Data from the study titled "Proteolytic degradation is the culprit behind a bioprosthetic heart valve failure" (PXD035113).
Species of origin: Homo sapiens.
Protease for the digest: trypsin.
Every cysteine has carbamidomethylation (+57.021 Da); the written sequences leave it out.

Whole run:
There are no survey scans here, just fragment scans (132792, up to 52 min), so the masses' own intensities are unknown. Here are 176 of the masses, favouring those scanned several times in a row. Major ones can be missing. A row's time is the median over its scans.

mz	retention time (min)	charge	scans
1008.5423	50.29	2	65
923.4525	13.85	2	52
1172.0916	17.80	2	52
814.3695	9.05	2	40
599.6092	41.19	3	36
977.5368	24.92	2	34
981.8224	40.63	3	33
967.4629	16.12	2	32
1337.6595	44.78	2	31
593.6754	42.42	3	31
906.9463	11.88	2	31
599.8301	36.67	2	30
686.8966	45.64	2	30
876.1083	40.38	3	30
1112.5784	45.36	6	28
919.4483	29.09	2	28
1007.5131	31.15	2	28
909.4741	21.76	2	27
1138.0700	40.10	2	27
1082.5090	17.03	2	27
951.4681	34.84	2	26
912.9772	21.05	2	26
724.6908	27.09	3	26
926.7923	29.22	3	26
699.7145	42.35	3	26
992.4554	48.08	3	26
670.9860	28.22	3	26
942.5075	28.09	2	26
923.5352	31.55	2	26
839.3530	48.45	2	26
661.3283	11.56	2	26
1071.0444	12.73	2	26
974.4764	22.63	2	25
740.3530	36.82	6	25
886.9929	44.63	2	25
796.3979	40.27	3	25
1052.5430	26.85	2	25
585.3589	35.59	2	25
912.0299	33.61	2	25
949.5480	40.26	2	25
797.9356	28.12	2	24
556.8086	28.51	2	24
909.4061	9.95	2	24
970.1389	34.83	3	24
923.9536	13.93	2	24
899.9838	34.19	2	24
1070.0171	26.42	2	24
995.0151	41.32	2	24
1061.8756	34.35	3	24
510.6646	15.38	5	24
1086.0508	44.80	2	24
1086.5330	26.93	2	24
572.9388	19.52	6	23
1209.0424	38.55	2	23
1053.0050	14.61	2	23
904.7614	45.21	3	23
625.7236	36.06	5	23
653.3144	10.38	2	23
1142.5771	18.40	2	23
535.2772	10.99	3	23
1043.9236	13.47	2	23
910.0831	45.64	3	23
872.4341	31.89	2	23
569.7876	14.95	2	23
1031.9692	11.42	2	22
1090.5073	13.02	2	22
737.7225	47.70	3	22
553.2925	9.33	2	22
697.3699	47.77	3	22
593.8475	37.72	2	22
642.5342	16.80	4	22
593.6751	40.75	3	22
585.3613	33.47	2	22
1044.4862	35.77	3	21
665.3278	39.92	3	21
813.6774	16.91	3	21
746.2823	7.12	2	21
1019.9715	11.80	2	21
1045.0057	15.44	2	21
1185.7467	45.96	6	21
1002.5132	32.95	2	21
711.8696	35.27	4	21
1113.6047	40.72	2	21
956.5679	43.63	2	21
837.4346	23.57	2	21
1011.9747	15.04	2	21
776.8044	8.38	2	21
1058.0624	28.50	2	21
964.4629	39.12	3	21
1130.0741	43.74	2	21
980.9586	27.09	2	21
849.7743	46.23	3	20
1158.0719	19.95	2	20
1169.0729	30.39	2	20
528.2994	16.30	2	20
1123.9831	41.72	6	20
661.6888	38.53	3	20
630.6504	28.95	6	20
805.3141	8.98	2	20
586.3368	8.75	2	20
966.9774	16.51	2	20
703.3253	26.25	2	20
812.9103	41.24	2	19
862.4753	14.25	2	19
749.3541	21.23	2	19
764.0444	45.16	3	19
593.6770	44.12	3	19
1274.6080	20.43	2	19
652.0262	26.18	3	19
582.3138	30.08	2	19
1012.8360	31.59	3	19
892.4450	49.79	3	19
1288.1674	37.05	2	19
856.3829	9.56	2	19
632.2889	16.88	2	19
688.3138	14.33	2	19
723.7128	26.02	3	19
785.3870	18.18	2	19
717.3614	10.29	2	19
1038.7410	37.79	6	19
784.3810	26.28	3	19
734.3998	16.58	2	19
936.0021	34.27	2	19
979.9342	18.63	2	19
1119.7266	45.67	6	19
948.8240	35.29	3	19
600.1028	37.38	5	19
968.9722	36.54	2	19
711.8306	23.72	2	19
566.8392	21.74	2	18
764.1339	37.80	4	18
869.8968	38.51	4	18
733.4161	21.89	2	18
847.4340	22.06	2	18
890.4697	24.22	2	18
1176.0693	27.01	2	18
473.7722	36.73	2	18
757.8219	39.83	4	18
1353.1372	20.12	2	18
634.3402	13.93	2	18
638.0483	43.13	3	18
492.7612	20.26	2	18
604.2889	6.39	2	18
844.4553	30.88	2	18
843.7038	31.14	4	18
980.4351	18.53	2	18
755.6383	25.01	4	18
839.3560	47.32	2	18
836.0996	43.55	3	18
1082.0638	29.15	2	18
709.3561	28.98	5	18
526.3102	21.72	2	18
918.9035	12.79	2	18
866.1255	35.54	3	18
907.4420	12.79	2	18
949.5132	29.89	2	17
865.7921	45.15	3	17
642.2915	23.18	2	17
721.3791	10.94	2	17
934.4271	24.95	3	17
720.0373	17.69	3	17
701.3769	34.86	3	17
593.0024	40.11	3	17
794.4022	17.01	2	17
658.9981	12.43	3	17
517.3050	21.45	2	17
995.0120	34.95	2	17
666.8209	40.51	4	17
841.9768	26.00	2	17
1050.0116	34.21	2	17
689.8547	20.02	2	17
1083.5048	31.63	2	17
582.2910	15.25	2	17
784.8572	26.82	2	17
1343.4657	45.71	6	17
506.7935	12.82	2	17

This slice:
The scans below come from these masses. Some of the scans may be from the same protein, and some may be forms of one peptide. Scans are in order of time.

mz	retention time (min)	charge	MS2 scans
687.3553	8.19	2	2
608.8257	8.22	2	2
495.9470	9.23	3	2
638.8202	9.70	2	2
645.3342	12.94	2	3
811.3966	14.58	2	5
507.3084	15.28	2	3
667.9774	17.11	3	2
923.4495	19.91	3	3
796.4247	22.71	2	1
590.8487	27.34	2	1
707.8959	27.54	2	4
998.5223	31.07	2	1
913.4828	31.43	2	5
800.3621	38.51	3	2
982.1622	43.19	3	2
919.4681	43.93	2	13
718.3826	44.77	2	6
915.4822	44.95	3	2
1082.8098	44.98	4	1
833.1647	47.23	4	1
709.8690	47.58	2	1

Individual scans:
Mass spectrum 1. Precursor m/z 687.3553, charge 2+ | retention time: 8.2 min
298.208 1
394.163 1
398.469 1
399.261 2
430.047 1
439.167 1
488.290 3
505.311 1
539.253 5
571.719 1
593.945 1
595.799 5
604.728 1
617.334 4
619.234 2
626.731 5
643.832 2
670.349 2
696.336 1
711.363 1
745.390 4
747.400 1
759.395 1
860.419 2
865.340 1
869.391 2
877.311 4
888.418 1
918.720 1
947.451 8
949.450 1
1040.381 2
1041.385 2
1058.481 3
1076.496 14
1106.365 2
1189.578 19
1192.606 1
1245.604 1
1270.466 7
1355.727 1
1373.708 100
Peak labels:
y4 488.290
y5 +E 617.334
y6 +Q 745.390
y7 +D 860.419
y8 +S 947.451
y9 +E 1076.496
y10 +I 1189.578
b3 +AII 298.208
y9-H2O 1058.481
b8-NH3 869.391
Putative IDs: {"AIIESDQEQGRK": "secure"}

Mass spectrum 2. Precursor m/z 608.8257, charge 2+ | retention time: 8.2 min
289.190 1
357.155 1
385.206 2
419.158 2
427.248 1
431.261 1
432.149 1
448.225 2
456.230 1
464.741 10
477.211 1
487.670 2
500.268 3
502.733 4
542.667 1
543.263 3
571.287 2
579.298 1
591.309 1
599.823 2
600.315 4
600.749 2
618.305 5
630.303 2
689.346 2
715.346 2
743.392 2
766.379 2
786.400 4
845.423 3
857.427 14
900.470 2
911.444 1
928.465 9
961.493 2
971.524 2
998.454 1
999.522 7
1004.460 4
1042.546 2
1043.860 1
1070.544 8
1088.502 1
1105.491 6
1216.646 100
Peak labels:
y3 +AAK 289.190
y5 +AA 431.261
b6 618.305
b7 +P 715.346
b8 +A 786.400
b9 +A 857.427
b10 +A 928.465
b10²⁺ 464.741
b11 +A 999.522
b12 +A 1070.544
y12-H2O 1042.546
b10-NH3 911.444
b10-NH3²⁺ 456.230
a10 900.470
precursor-H2O²⁺ 599.823
precursor-NH3²⁺ 600.315
precursor 1216.646
Putative IDs: {"RPGGSYPAAAAAK": "secure"}

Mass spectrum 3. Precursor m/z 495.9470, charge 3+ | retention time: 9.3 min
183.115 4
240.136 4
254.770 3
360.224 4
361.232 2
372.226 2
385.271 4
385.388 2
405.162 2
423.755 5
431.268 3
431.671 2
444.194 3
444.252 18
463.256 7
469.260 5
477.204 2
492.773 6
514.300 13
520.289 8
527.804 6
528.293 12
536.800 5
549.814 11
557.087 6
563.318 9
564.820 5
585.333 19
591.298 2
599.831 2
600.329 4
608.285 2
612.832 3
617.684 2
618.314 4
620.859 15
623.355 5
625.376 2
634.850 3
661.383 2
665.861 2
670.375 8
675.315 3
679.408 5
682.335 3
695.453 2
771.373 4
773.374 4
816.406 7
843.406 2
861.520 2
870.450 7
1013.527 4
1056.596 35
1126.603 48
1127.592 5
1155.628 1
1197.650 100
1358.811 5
Relative to scan 2, the neutral mass is about 269.18 Da heavier. The peaks in common include that scan's y5. Moved by the same mass: that scan's b9 to 1126.603 (b11 here), b10 to 1197.650 (b12 here).
Peak labels:
y4 360.224
y5 +A 431.268
b8²⁺ 444.252
b9²⁺ +P 492.773
b10²⁺ +A 528.293
b11 +A 1126.603
b12 +A 1197.650
b13²⁺ +A 634.850
b14²⁺ +A 670.375
y13-H2O²⁺ 599.831
b8-NH3 870.450
internal-PAA 240.136
Putative IDs: {"LRRPGGSYPAAAAAK": "secure"}

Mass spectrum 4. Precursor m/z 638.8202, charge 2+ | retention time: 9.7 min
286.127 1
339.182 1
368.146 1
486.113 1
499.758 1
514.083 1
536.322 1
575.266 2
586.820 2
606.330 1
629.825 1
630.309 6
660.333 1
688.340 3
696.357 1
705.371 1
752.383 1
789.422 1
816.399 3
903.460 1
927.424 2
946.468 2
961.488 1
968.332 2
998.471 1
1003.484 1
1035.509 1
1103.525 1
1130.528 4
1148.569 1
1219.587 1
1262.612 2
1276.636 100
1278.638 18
Peak labels:
b5 575.266
b6 +L 688.340
b7 +Q 816.399
b10 +QAD 1130.528
y10-NH3 1103.525
b3-H2O 339.182
b8-NH3 927.424
b9-NH3 998.471
precursor-H2O²⁺ 629.825
precursor-NH3²⁺ 630.309
precursor 1276.636
Putative IDs: {"RAESMLQQADK": "probable"}

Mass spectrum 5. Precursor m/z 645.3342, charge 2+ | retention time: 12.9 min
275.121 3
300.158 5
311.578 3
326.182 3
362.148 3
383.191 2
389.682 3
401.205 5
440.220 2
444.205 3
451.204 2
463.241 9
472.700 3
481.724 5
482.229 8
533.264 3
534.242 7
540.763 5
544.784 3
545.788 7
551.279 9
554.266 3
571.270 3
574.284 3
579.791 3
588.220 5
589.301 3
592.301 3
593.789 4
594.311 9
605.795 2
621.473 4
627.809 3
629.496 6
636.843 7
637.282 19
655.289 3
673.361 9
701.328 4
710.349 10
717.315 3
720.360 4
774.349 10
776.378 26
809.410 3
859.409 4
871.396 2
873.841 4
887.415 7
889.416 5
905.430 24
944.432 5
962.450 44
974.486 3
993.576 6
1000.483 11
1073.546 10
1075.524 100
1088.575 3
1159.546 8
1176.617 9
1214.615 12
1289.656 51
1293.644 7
Peak labels:
y3 +HLG 326.182
y4 +H 463.241
y7 +GQQ 776.378
y8 +E 905.430
y9 +G 962.450
y9²⁺ 481.724
y10 +I 1075.524
b10²⁺ 551.279
b11 +L 1214.615
y8-H2O 887.415
y8-H2O²⁺ 444.205
y9-H2O 944.432
y11-NH3 1159.546
y11-H2O²⁺ 579.791
b8-H2O 809.410
precursor 1289.656
internal-TIGE 401.205
internal-GQQH 451.204
Putative IDs: {"LTIGEGQQHHLG": "secure"}

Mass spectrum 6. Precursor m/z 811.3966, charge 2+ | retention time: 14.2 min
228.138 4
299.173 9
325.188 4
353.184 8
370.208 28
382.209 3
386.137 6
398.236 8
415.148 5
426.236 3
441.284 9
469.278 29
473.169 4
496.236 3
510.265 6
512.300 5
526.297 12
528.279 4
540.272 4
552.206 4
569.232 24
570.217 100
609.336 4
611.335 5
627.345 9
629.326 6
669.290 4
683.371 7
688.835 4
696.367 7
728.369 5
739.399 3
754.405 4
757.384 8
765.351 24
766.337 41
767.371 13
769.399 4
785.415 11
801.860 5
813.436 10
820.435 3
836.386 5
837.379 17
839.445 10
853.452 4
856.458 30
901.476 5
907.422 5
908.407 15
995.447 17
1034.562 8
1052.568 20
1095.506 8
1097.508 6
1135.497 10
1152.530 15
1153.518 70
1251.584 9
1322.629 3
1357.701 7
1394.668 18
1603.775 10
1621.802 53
Peak labels: no ion series assigned
Putative IDs: unknown
Several fragments fit a peptide of similar m/z: VQAAVGTSAAPVPSDNH (2+, m/z 810.90): b3 299.173, b4 370.208, b5 469.278, b6 526.297, y5 569.232, b7 627.345, y7 765.351, b9 785.415, y8 836.386, b10 856.458, y9 907.422, b12 1052.568, y11 1095.506, y12 1152.530, y14 1322.629

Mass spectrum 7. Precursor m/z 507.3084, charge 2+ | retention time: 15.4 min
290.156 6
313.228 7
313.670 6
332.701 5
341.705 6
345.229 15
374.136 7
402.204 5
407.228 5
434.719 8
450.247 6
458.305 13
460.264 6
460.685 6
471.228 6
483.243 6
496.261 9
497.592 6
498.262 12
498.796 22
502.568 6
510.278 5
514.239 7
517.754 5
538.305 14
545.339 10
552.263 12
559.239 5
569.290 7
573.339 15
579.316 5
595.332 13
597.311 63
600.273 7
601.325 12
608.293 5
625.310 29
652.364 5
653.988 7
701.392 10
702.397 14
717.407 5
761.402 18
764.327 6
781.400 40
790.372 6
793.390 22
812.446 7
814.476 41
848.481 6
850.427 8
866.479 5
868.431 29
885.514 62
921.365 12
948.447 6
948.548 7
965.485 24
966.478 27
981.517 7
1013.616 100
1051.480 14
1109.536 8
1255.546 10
Peak labels:
y3 +GLR 345.229
y4 +L 458.305
y5 +D 573.339
y6 +Q 701.392
y7 +L 814.476
y8 +A 885.514
b3 +KAL 313.228
b5-H2O 538.305
b6-NH3 652.364
precursor-NH3²⁺ 498.796
Putative IDs: {"KALQDLGLR": "secure"}

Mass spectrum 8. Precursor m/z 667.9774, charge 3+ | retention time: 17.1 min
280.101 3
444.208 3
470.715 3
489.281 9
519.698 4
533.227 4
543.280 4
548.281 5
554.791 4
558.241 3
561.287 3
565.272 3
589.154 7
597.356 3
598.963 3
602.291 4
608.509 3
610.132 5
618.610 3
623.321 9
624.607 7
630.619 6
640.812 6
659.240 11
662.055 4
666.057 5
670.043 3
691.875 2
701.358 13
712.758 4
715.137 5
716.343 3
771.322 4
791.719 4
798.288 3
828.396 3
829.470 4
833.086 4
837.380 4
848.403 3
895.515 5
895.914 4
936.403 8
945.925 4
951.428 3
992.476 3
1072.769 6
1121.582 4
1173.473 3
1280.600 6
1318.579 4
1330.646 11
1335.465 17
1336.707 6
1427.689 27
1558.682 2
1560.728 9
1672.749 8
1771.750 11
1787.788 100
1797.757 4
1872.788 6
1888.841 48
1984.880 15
Peak labels:
y4 489.281
y6 +PD 701.358
y11 1280.600
y11²⁺ 640.812
y12 +F 1427.689
y14 +NM 1672.749
y15 +D 1787.788
y16 +T 1888.841
b4 444.208
b10 1173.473
y16-NH3²⁺ 936.403
Putative IDs: {"ITDNMFCAGYKPDEGKR": "secure"}

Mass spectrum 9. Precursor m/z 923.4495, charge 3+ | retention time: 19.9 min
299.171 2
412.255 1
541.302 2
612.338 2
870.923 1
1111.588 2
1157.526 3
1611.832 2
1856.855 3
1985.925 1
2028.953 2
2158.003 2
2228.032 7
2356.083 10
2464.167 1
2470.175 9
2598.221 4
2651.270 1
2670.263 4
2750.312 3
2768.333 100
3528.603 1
Peak labels:
y14 1611.832
y15²⁺ +E 870.923
y17 +CQ 2028.953
y19 +AQ 2228.032
y21 +LE 2470.175
y22 +Q 2598.221
b3 +VAQ 299.171
b4 +L 412.255
b5 +E 541.302
b6 +A 612.338
b10 1157.526
b17 1985.925
b21 2464.167
y23-H2O 2651.270
precursor 2768.333
Putative IDs: {"VAQLEAQCQEPCKDTVQIHDITGK": "probable"}

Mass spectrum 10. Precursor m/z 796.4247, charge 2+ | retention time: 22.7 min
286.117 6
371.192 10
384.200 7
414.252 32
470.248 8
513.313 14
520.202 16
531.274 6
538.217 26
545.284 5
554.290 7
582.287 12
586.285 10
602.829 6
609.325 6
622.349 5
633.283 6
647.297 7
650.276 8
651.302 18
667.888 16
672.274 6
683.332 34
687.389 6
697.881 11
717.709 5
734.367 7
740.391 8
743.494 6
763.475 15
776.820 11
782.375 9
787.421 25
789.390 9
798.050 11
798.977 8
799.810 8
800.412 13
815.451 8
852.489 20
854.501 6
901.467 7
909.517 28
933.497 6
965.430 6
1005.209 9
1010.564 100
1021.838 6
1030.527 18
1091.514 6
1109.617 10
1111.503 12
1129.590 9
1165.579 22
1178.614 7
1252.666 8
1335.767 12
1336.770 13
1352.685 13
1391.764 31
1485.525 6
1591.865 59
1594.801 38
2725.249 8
Peak labels:
y4 414.252
y5 +V 513.313
y8 +PIE 852.489
y9 +G 909.517
y10 +T 1010.564
y11 +V 1109.617
y13²⁺ +PQ 667.888
y14 +G 1391.764
b6 582.287
b7 +T 683.332
b12 1178.614
y14-H2O²⁺ 687.389
a6 554.290
precursor-H2O²⁺ 787.421
Putative IDs: {"AEGPQVTGPIEVPAAR": "secure"}

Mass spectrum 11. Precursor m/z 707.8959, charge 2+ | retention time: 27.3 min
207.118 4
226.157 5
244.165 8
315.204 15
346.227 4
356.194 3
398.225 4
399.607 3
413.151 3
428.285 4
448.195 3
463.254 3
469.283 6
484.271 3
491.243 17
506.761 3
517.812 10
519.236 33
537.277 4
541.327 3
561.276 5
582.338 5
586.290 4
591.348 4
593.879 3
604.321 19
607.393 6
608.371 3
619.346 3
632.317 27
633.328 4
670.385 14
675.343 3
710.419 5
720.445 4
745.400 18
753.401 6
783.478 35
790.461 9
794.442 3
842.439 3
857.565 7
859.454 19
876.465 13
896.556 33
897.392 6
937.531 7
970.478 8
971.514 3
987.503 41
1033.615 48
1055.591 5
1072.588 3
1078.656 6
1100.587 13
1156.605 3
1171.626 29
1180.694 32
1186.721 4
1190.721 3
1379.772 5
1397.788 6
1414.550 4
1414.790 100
Peak labels:
y2 +PK 244.165
y3 +A 315.204
y4 +I 428.285
y6 +NQ 670.385
y7 +L 783.478
y8 +L 896.556
y9 +H 1033.615
y10 +F 1180.694
b4 519.236
b5 +L 632.317
b6 +L 745.400
b7 +N 859.454
b8 +Q 987.503
b9 +I 1100.587
b10 +A 1171.626
y2-H2O 226.157
y10-NH3²⁺ 582.338
b8-NH3 970.478
a4 491.243
a5 604.321
a9 1072.588
precursor 1414.790
internal-LNQ 356.194
internal-YFH 448.195
Putative IDs: {"AYFHLLNQIAPK": "secure"}

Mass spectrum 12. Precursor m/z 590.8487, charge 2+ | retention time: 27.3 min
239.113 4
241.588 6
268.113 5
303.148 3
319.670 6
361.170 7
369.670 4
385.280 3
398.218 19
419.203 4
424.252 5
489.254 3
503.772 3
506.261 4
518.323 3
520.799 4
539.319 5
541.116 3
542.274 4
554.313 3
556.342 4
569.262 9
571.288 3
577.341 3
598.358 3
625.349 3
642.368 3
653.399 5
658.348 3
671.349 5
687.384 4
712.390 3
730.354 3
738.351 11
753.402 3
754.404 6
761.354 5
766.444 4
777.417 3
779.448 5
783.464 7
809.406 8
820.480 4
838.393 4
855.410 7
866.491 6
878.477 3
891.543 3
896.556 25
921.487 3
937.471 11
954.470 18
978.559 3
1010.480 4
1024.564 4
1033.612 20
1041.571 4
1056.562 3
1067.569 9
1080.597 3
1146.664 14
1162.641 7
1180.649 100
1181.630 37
Against scan 11, the neutral mass is about 234.09 Da lighter. Recurring here: scan 11's y7, y8 and y9. Shifted by that mass: that scan's b5 to 398.218 (b3 here), b7 to 625.349 (b5 here), b8 to 753.402 (b6 here), b9 to 866.491 (b7 here).
Peak labels:
y5 556.342
y7 +LN 783.464
y8 +L 896.556
y9 +H 1033.612
b3 +FHL 398.218
b5 +LN 625.349
b6 +Q 753.402
b7 +I 866.491
y5-NH3 539.319
y7-NH3 766.444
Putative IDs: {"FHLLNQIAPK": "secure"}

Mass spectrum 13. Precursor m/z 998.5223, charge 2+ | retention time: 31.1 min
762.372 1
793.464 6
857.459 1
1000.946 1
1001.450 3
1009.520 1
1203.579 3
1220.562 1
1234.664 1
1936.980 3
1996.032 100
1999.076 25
Peak labels:
y7 762.372
y11 1203.579
b8 793.464
b12 1234.664
precursor 1996.032
Putative IDs: {"LAVTTHGLPCLAWASAQ[+0.9840]AK": "uncertain"}

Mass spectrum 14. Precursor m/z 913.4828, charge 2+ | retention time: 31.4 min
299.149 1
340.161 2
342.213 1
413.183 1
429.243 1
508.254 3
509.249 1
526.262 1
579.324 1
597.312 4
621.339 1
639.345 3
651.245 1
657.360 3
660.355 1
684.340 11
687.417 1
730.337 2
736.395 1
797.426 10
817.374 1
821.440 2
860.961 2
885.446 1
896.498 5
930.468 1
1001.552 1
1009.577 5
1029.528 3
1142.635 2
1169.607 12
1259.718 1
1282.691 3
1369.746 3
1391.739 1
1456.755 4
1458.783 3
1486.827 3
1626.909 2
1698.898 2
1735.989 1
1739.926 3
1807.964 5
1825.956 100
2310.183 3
Peak labels:
y3 +PHS 340.161
y5 +TR 597.312
y6 +S 684.340
y7 +L 797.426
y8 +V 896.498
y9 +L 1009.577
y10 +C 1169.607
y11 +L 1282.691
y13 +SS 1456.755
b8 657.360
b10 +CL 930.468
b11 +V 1029.528
b12 +L 1142.635
b17²⁺ 860.961
b7-H2O 526.262
b8-H2O 639.345
precursor 1825.956
Putative IDs: {"AGAGLSSLCLVLSTRPHS": "secure"}

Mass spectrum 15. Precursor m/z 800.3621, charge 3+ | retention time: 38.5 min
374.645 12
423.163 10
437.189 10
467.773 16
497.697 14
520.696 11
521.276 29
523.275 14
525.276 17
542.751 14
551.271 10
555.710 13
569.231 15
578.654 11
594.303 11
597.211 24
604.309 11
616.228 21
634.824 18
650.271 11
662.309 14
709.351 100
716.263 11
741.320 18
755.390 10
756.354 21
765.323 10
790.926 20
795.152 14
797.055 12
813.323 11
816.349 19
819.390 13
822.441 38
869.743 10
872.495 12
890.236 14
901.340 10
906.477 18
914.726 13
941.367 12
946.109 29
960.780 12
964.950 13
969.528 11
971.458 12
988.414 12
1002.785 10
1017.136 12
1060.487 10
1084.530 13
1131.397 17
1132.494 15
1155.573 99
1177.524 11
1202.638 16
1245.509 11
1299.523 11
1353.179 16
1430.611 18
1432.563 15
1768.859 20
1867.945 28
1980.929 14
Peak labels:
y4 521.276
y6 +ST 709.351
y7 +L 822.441
y9 +DF 1084.530
y10 +A 1155.573
y11²⁺ +I 634.824
b7 813.323
y5-H2O 604.309
b4-H2O 437.189
b5-H2O 597.211
Putative IDs: {"FGSYCPTTCGIADFLSTYQT[-18.0106]K": "outside chance"}

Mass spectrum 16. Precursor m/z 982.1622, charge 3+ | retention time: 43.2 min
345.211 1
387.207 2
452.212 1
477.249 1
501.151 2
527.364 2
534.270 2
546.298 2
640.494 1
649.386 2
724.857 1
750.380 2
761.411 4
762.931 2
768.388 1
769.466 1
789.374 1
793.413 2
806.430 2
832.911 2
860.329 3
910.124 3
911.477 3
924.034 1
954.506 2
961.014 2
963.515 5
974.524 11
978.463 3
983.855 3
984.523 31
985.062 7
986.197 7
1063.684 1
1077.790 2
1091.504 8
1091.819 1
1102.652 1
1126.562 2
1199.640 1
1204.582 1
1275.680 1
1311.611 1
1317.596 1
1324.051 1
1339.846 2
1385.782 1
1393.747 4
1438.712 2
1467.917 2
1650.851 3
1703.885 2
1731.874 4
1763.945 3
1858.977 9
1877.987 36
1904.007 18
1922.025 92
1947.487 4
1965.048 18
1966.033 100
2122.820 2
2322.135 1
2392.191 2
Peak labels: no ion series assigned
Putative IDs: none found

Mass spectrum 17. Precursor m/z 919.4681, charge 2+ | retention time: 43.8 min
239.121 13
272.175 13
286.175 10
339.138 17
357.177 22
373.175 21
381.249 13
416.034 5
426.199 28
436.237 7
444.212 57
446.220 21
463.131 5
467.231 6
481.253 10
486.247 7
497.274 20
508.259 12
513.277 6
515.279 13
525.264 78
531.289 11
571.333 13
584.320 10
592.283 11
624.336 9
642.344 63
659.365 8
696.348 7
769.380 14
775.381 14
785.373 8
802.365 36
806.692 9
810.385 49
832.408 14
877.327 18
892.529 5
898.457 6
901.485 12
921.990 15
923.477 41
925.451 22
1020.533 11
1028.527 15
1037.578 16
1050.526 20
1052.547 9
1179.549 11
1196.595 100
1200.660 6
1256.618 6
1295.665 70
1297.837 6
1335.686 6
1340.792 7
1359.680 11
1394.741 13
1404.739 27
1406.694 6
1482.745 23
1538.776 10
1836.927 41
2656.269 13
Peak labels: no ion series assigned
Putative IDs: not identified

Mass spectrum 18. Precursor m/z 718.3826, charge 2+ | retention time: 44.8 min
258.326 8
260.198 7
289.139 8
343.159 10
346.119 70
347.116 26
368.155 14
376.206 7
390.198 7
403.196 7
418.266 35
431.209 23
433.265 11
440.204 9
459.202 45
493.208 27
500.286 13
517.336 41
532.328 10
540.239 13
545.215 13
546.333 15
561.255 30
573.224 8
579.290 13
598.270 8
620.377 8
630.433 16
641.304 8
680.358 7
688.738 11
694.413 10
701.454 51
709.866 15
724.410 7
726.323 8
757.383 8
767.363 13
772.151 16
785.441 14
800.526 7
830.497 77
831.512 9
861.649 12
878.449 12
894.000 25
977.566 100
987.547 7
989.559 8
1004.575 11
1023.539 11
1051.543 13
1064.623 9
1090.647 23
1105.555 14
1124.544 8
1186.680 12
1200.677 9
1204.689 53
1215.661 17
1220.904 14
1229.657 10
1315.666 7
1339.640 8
Peak labels:
y2 +LK 260.198
y4 +GT 418.266
y5 +V 517.336
y7 +AL 701.454
y8 +E 830.497
y9 +F 977.566
y10 +L 1090.647
y11 +N 1204.689
b3 +CAN 346.119
b4 +L 459.202
y11-H2O 1186.680
a4 431.209
precursor-NH3²⁺ 709.866
Putative IDs: {"CANLFEALVGTLK": "secure"}

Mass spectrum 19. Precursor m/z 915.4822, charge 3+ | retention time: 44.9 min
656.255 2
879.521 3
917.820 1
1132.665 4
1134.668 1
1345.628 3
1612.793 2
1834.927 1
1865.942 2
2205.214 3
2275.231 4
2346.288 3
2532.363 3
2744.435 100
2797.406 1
Peak labels:
y7 879.521
y10 +PGV 1132.665
y20 2275.231
y21 +A 2346.288
y23 +DA 2532.363
b7 656.255
b12 1345.628
b15 +PGL 1612.793
b18 +PGV 1865.942
precursor 2744.435
Putative IDs: {"PDDAAADCLFLRPGLPGVPPFLLHR": "probable"}

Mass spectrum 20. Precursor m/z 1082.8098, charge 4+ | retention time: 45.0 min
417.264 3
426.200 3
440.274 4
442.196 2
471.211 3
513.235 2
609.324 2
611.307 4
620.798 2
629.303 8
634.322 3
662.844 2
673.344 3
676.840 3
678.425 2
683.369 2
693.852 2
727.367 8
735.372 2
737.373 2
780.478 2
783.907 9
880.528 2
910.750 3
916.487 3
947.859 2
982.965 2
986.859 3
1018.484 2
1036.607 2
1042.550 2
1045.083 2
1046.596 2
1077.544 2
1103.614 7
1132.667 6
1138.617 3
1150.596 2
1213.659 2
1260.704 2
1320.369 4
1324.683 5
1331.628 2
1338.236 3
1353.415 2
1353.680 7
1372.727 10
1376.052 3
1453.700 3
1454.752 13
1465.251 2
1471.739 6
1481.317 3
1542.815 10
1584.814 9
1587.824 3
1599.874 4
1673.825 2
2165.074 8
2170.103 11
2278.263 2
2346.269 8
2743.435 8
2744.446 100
Peak labels:
y10 1132.667
y18²⁺ 1045.083
y21 +AAD 2346.269
y25 2744.446
y25²⁺ 1372.727
y27³⁺ +TL 986.859
y38³⁺ 1376.052
b12²⁺ 629.303
b14 +LT 1471.739
b15 +L 1584.814
b33³⁺ 1150.596
b13-H2O²⁺ 676.840
b14-H2O 1453.700
b14-H2O²⁺ 727.367
b15-H2O²⁺ 783.907
b19-H2O²⁺ 982.965
b20-H2O²⁺ 1018.484
internal-FLR 417.264
Putative IDs: {"AMAVLTDHPYASLTLPDDAAADCLFLRPGLPGVPPFLLHR": "uncertain"}

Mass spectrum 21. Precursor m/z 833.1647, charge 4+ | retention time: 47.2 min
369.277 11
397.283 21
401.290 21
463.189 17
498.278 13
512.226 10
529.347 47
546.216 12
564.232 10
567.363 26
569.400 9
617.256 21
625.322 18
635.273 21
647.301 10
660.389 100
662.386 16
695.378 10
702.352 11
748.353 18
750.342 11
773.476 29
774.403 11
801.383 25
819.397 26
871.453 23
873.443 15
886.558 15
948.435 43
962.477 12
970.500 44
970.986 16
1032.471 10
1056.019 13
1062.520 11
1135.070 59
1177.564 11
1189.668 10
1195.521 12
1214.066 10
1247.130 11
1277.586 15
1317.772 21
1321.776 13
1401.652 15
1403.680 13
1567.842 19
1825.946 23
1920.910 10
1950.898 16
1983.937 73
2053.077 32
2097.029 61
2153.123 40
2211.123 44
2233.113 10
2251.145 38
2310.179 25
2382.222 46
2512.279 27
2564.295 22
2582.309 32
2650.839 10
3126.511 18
Peak labels:
y3 +LLR 401.290
y4 +Q 529.347
y5 +M 660.389
y6 +I 773.476
y7 +L 886.558
y10 +DST 1189.668
y11 +K 1317.772
y13 +SY 1567.842
y15 +EE 1825.946
y16²⁺ +N 970.500
y17 +L 2053.077
y19²⁺ +DT 1135.070
y20 +L 2382.222
y22 +AE 2582.309
b5 564.232
b6 +A 635.273
b7 +I 748.353
b8 +A 819.397
b9 +E 948.435
b12 +LDT 1277.586
y19-H2O 2251.145
y21-H2O²⁺ 1247.130
y22-H2O 2564.295
b5-H2O 546.216
b6-H2O 617.256
b8-H2O 801.383
Putative IDs: {"TAFDEAIAELDTLNEESYKDSTLIMQLLR": "secure"}

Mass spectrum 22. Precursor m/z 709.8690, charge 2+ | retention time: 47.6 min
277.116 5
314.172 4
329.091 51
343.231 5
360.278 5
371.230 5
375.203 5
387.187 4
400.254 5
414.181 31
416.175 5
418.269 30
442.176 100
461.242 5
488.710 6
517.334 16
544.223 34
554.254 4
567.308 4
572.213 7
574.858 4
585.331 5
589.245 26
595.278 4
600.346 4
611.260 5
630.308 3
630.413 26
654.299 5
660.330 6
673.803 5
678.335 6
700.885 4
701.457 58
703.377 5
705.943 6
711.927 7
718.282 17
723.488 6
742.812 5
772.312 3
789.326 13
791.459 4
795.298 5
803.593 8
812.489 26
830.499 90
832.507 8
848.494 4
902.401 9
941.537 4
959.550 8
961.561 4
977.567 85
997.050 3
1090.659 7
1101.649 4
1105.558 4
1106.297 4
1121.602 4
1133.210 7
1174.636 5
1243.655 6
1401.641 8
Relative to scan 18, the neutral mass is about 17.03 Da lighter. Shared peaks include that scan's y4, y5, y7, y8, y9 and y10. Shifted by that mass: that scan's b3 to 329.091, b4 to 442.176.
Peak labels:
y4 418.269
y5 +V 517.334
y6 +L 630.413
y7 +A 701.457
y8 +E 830.499
y9 +F 977.567
y10 +L 1090.659
b3 +CAN[-17.0265] 329.091
b4 +L 442.176
b5 +F 589.245
b6 +E 718.282
b7 +A 789.326
b8 +L 902.401
y3-H2O 343.231
y4-H2O 400.254
y8-H2O 812.489
y9-H2O 959.550
y11-H2O²⁺ 585.331
b5-NH3 572.213
a4 414.181
internal-FE 277.116
internal-EAL 314.172
internal-LVGT 371.230
internal-LFEA 461.242
Putative IDs: {"CAN[-17.0265]LFEALVGTLK": "favoured"}

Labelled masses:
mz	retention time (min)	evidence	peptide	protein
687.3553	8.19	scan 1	AIIESDQEQGRK	SCRN1
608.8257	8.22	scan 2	RPGGSYPAAAAAK	LTBP2
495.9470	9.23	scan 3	LRRPGGSYPAAAAAK	LTBP2
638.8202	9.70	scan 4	RAESMLQQADK	PLS3
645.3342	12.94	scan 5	LTIGEGQQHHLG	FGG
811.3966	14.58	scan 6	not assigned	-
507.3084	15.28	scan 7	KALQDLGLR	DDAH2
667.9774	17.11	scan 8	ITDNMFCAGYKPDEGKR	F2
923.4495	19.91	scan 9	VAQLEAQCQEPCKDTVQIHDITGK	FGG
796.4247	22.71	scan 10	AEGPQVTGPIEVPAAR	CRIP2
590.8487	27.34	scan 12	FHLLNQIAPK	PLS3 (or a close relative)
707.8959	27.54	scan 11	AYFHLLNQIAPK	PLS3 (or a close relative)
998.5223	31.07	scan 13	LAVTTHGLPCLAWASAQ[+0.9840]AK (uncertain)	F2, if the peptide is right
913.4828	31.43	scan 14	AGAGLSSLCLVLSTRPHS	DDAH2
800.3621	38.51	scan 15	FGSYCPTTCGIADFLSTYQT[-18.0106]K (only a guess)	FGG, if the peptide is right
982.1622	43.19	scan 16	not assigned	-
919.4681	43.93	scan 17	not assigned	-
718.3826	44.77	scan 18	CANLFEALVGTLK	ABRACL
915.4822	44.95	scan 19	PDDAAADCLFLRPGLPGVPPFLLHR	DDAH2
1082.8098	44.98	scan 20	AMAVLTDHPYASLTLPDDAAADCLFLRPGLPGVPPFLLHR (uncertain)	DDAH2, if the peptide is right
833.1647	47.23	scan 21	TAFDEAIAELDTLNEESYKDSTLIMQLLR	YWHAB
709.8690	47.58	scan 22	CAN[-17.0265]LFEALVGTLK (uncertain)	ABRACL, if the peptide is right

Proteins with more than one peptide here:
- Scans 2 and 3: 2 peptides of Latent-transforming growth factor beta-binding protein 2 (LTBP2, Q14767). These scans cover residues 53-67 of its 1821 residues.
- Scans 4, 11 and 12: 3 peptides of Plastin-3 (PLS3, P13797). These scans cover residues 301-312 and 336-346 of its 630 residues. 2 of the peptides could also come from a close relative.
- Scans 5 and 9: 2 peptides of Fibrinogen gamma chain (FGG, P02679). These scans cover residues 154-177 and 418-429 of its 453 residues. Scan 15 may belong here too.
- Scans 7, 14 and 19: 3 peptides of Putative hydrolase DDAH2 (DDAH2, O95865). These scans cover residues 105-113, 213-237 and 268-285 of its 285 residues. Scan 20 may belong here too.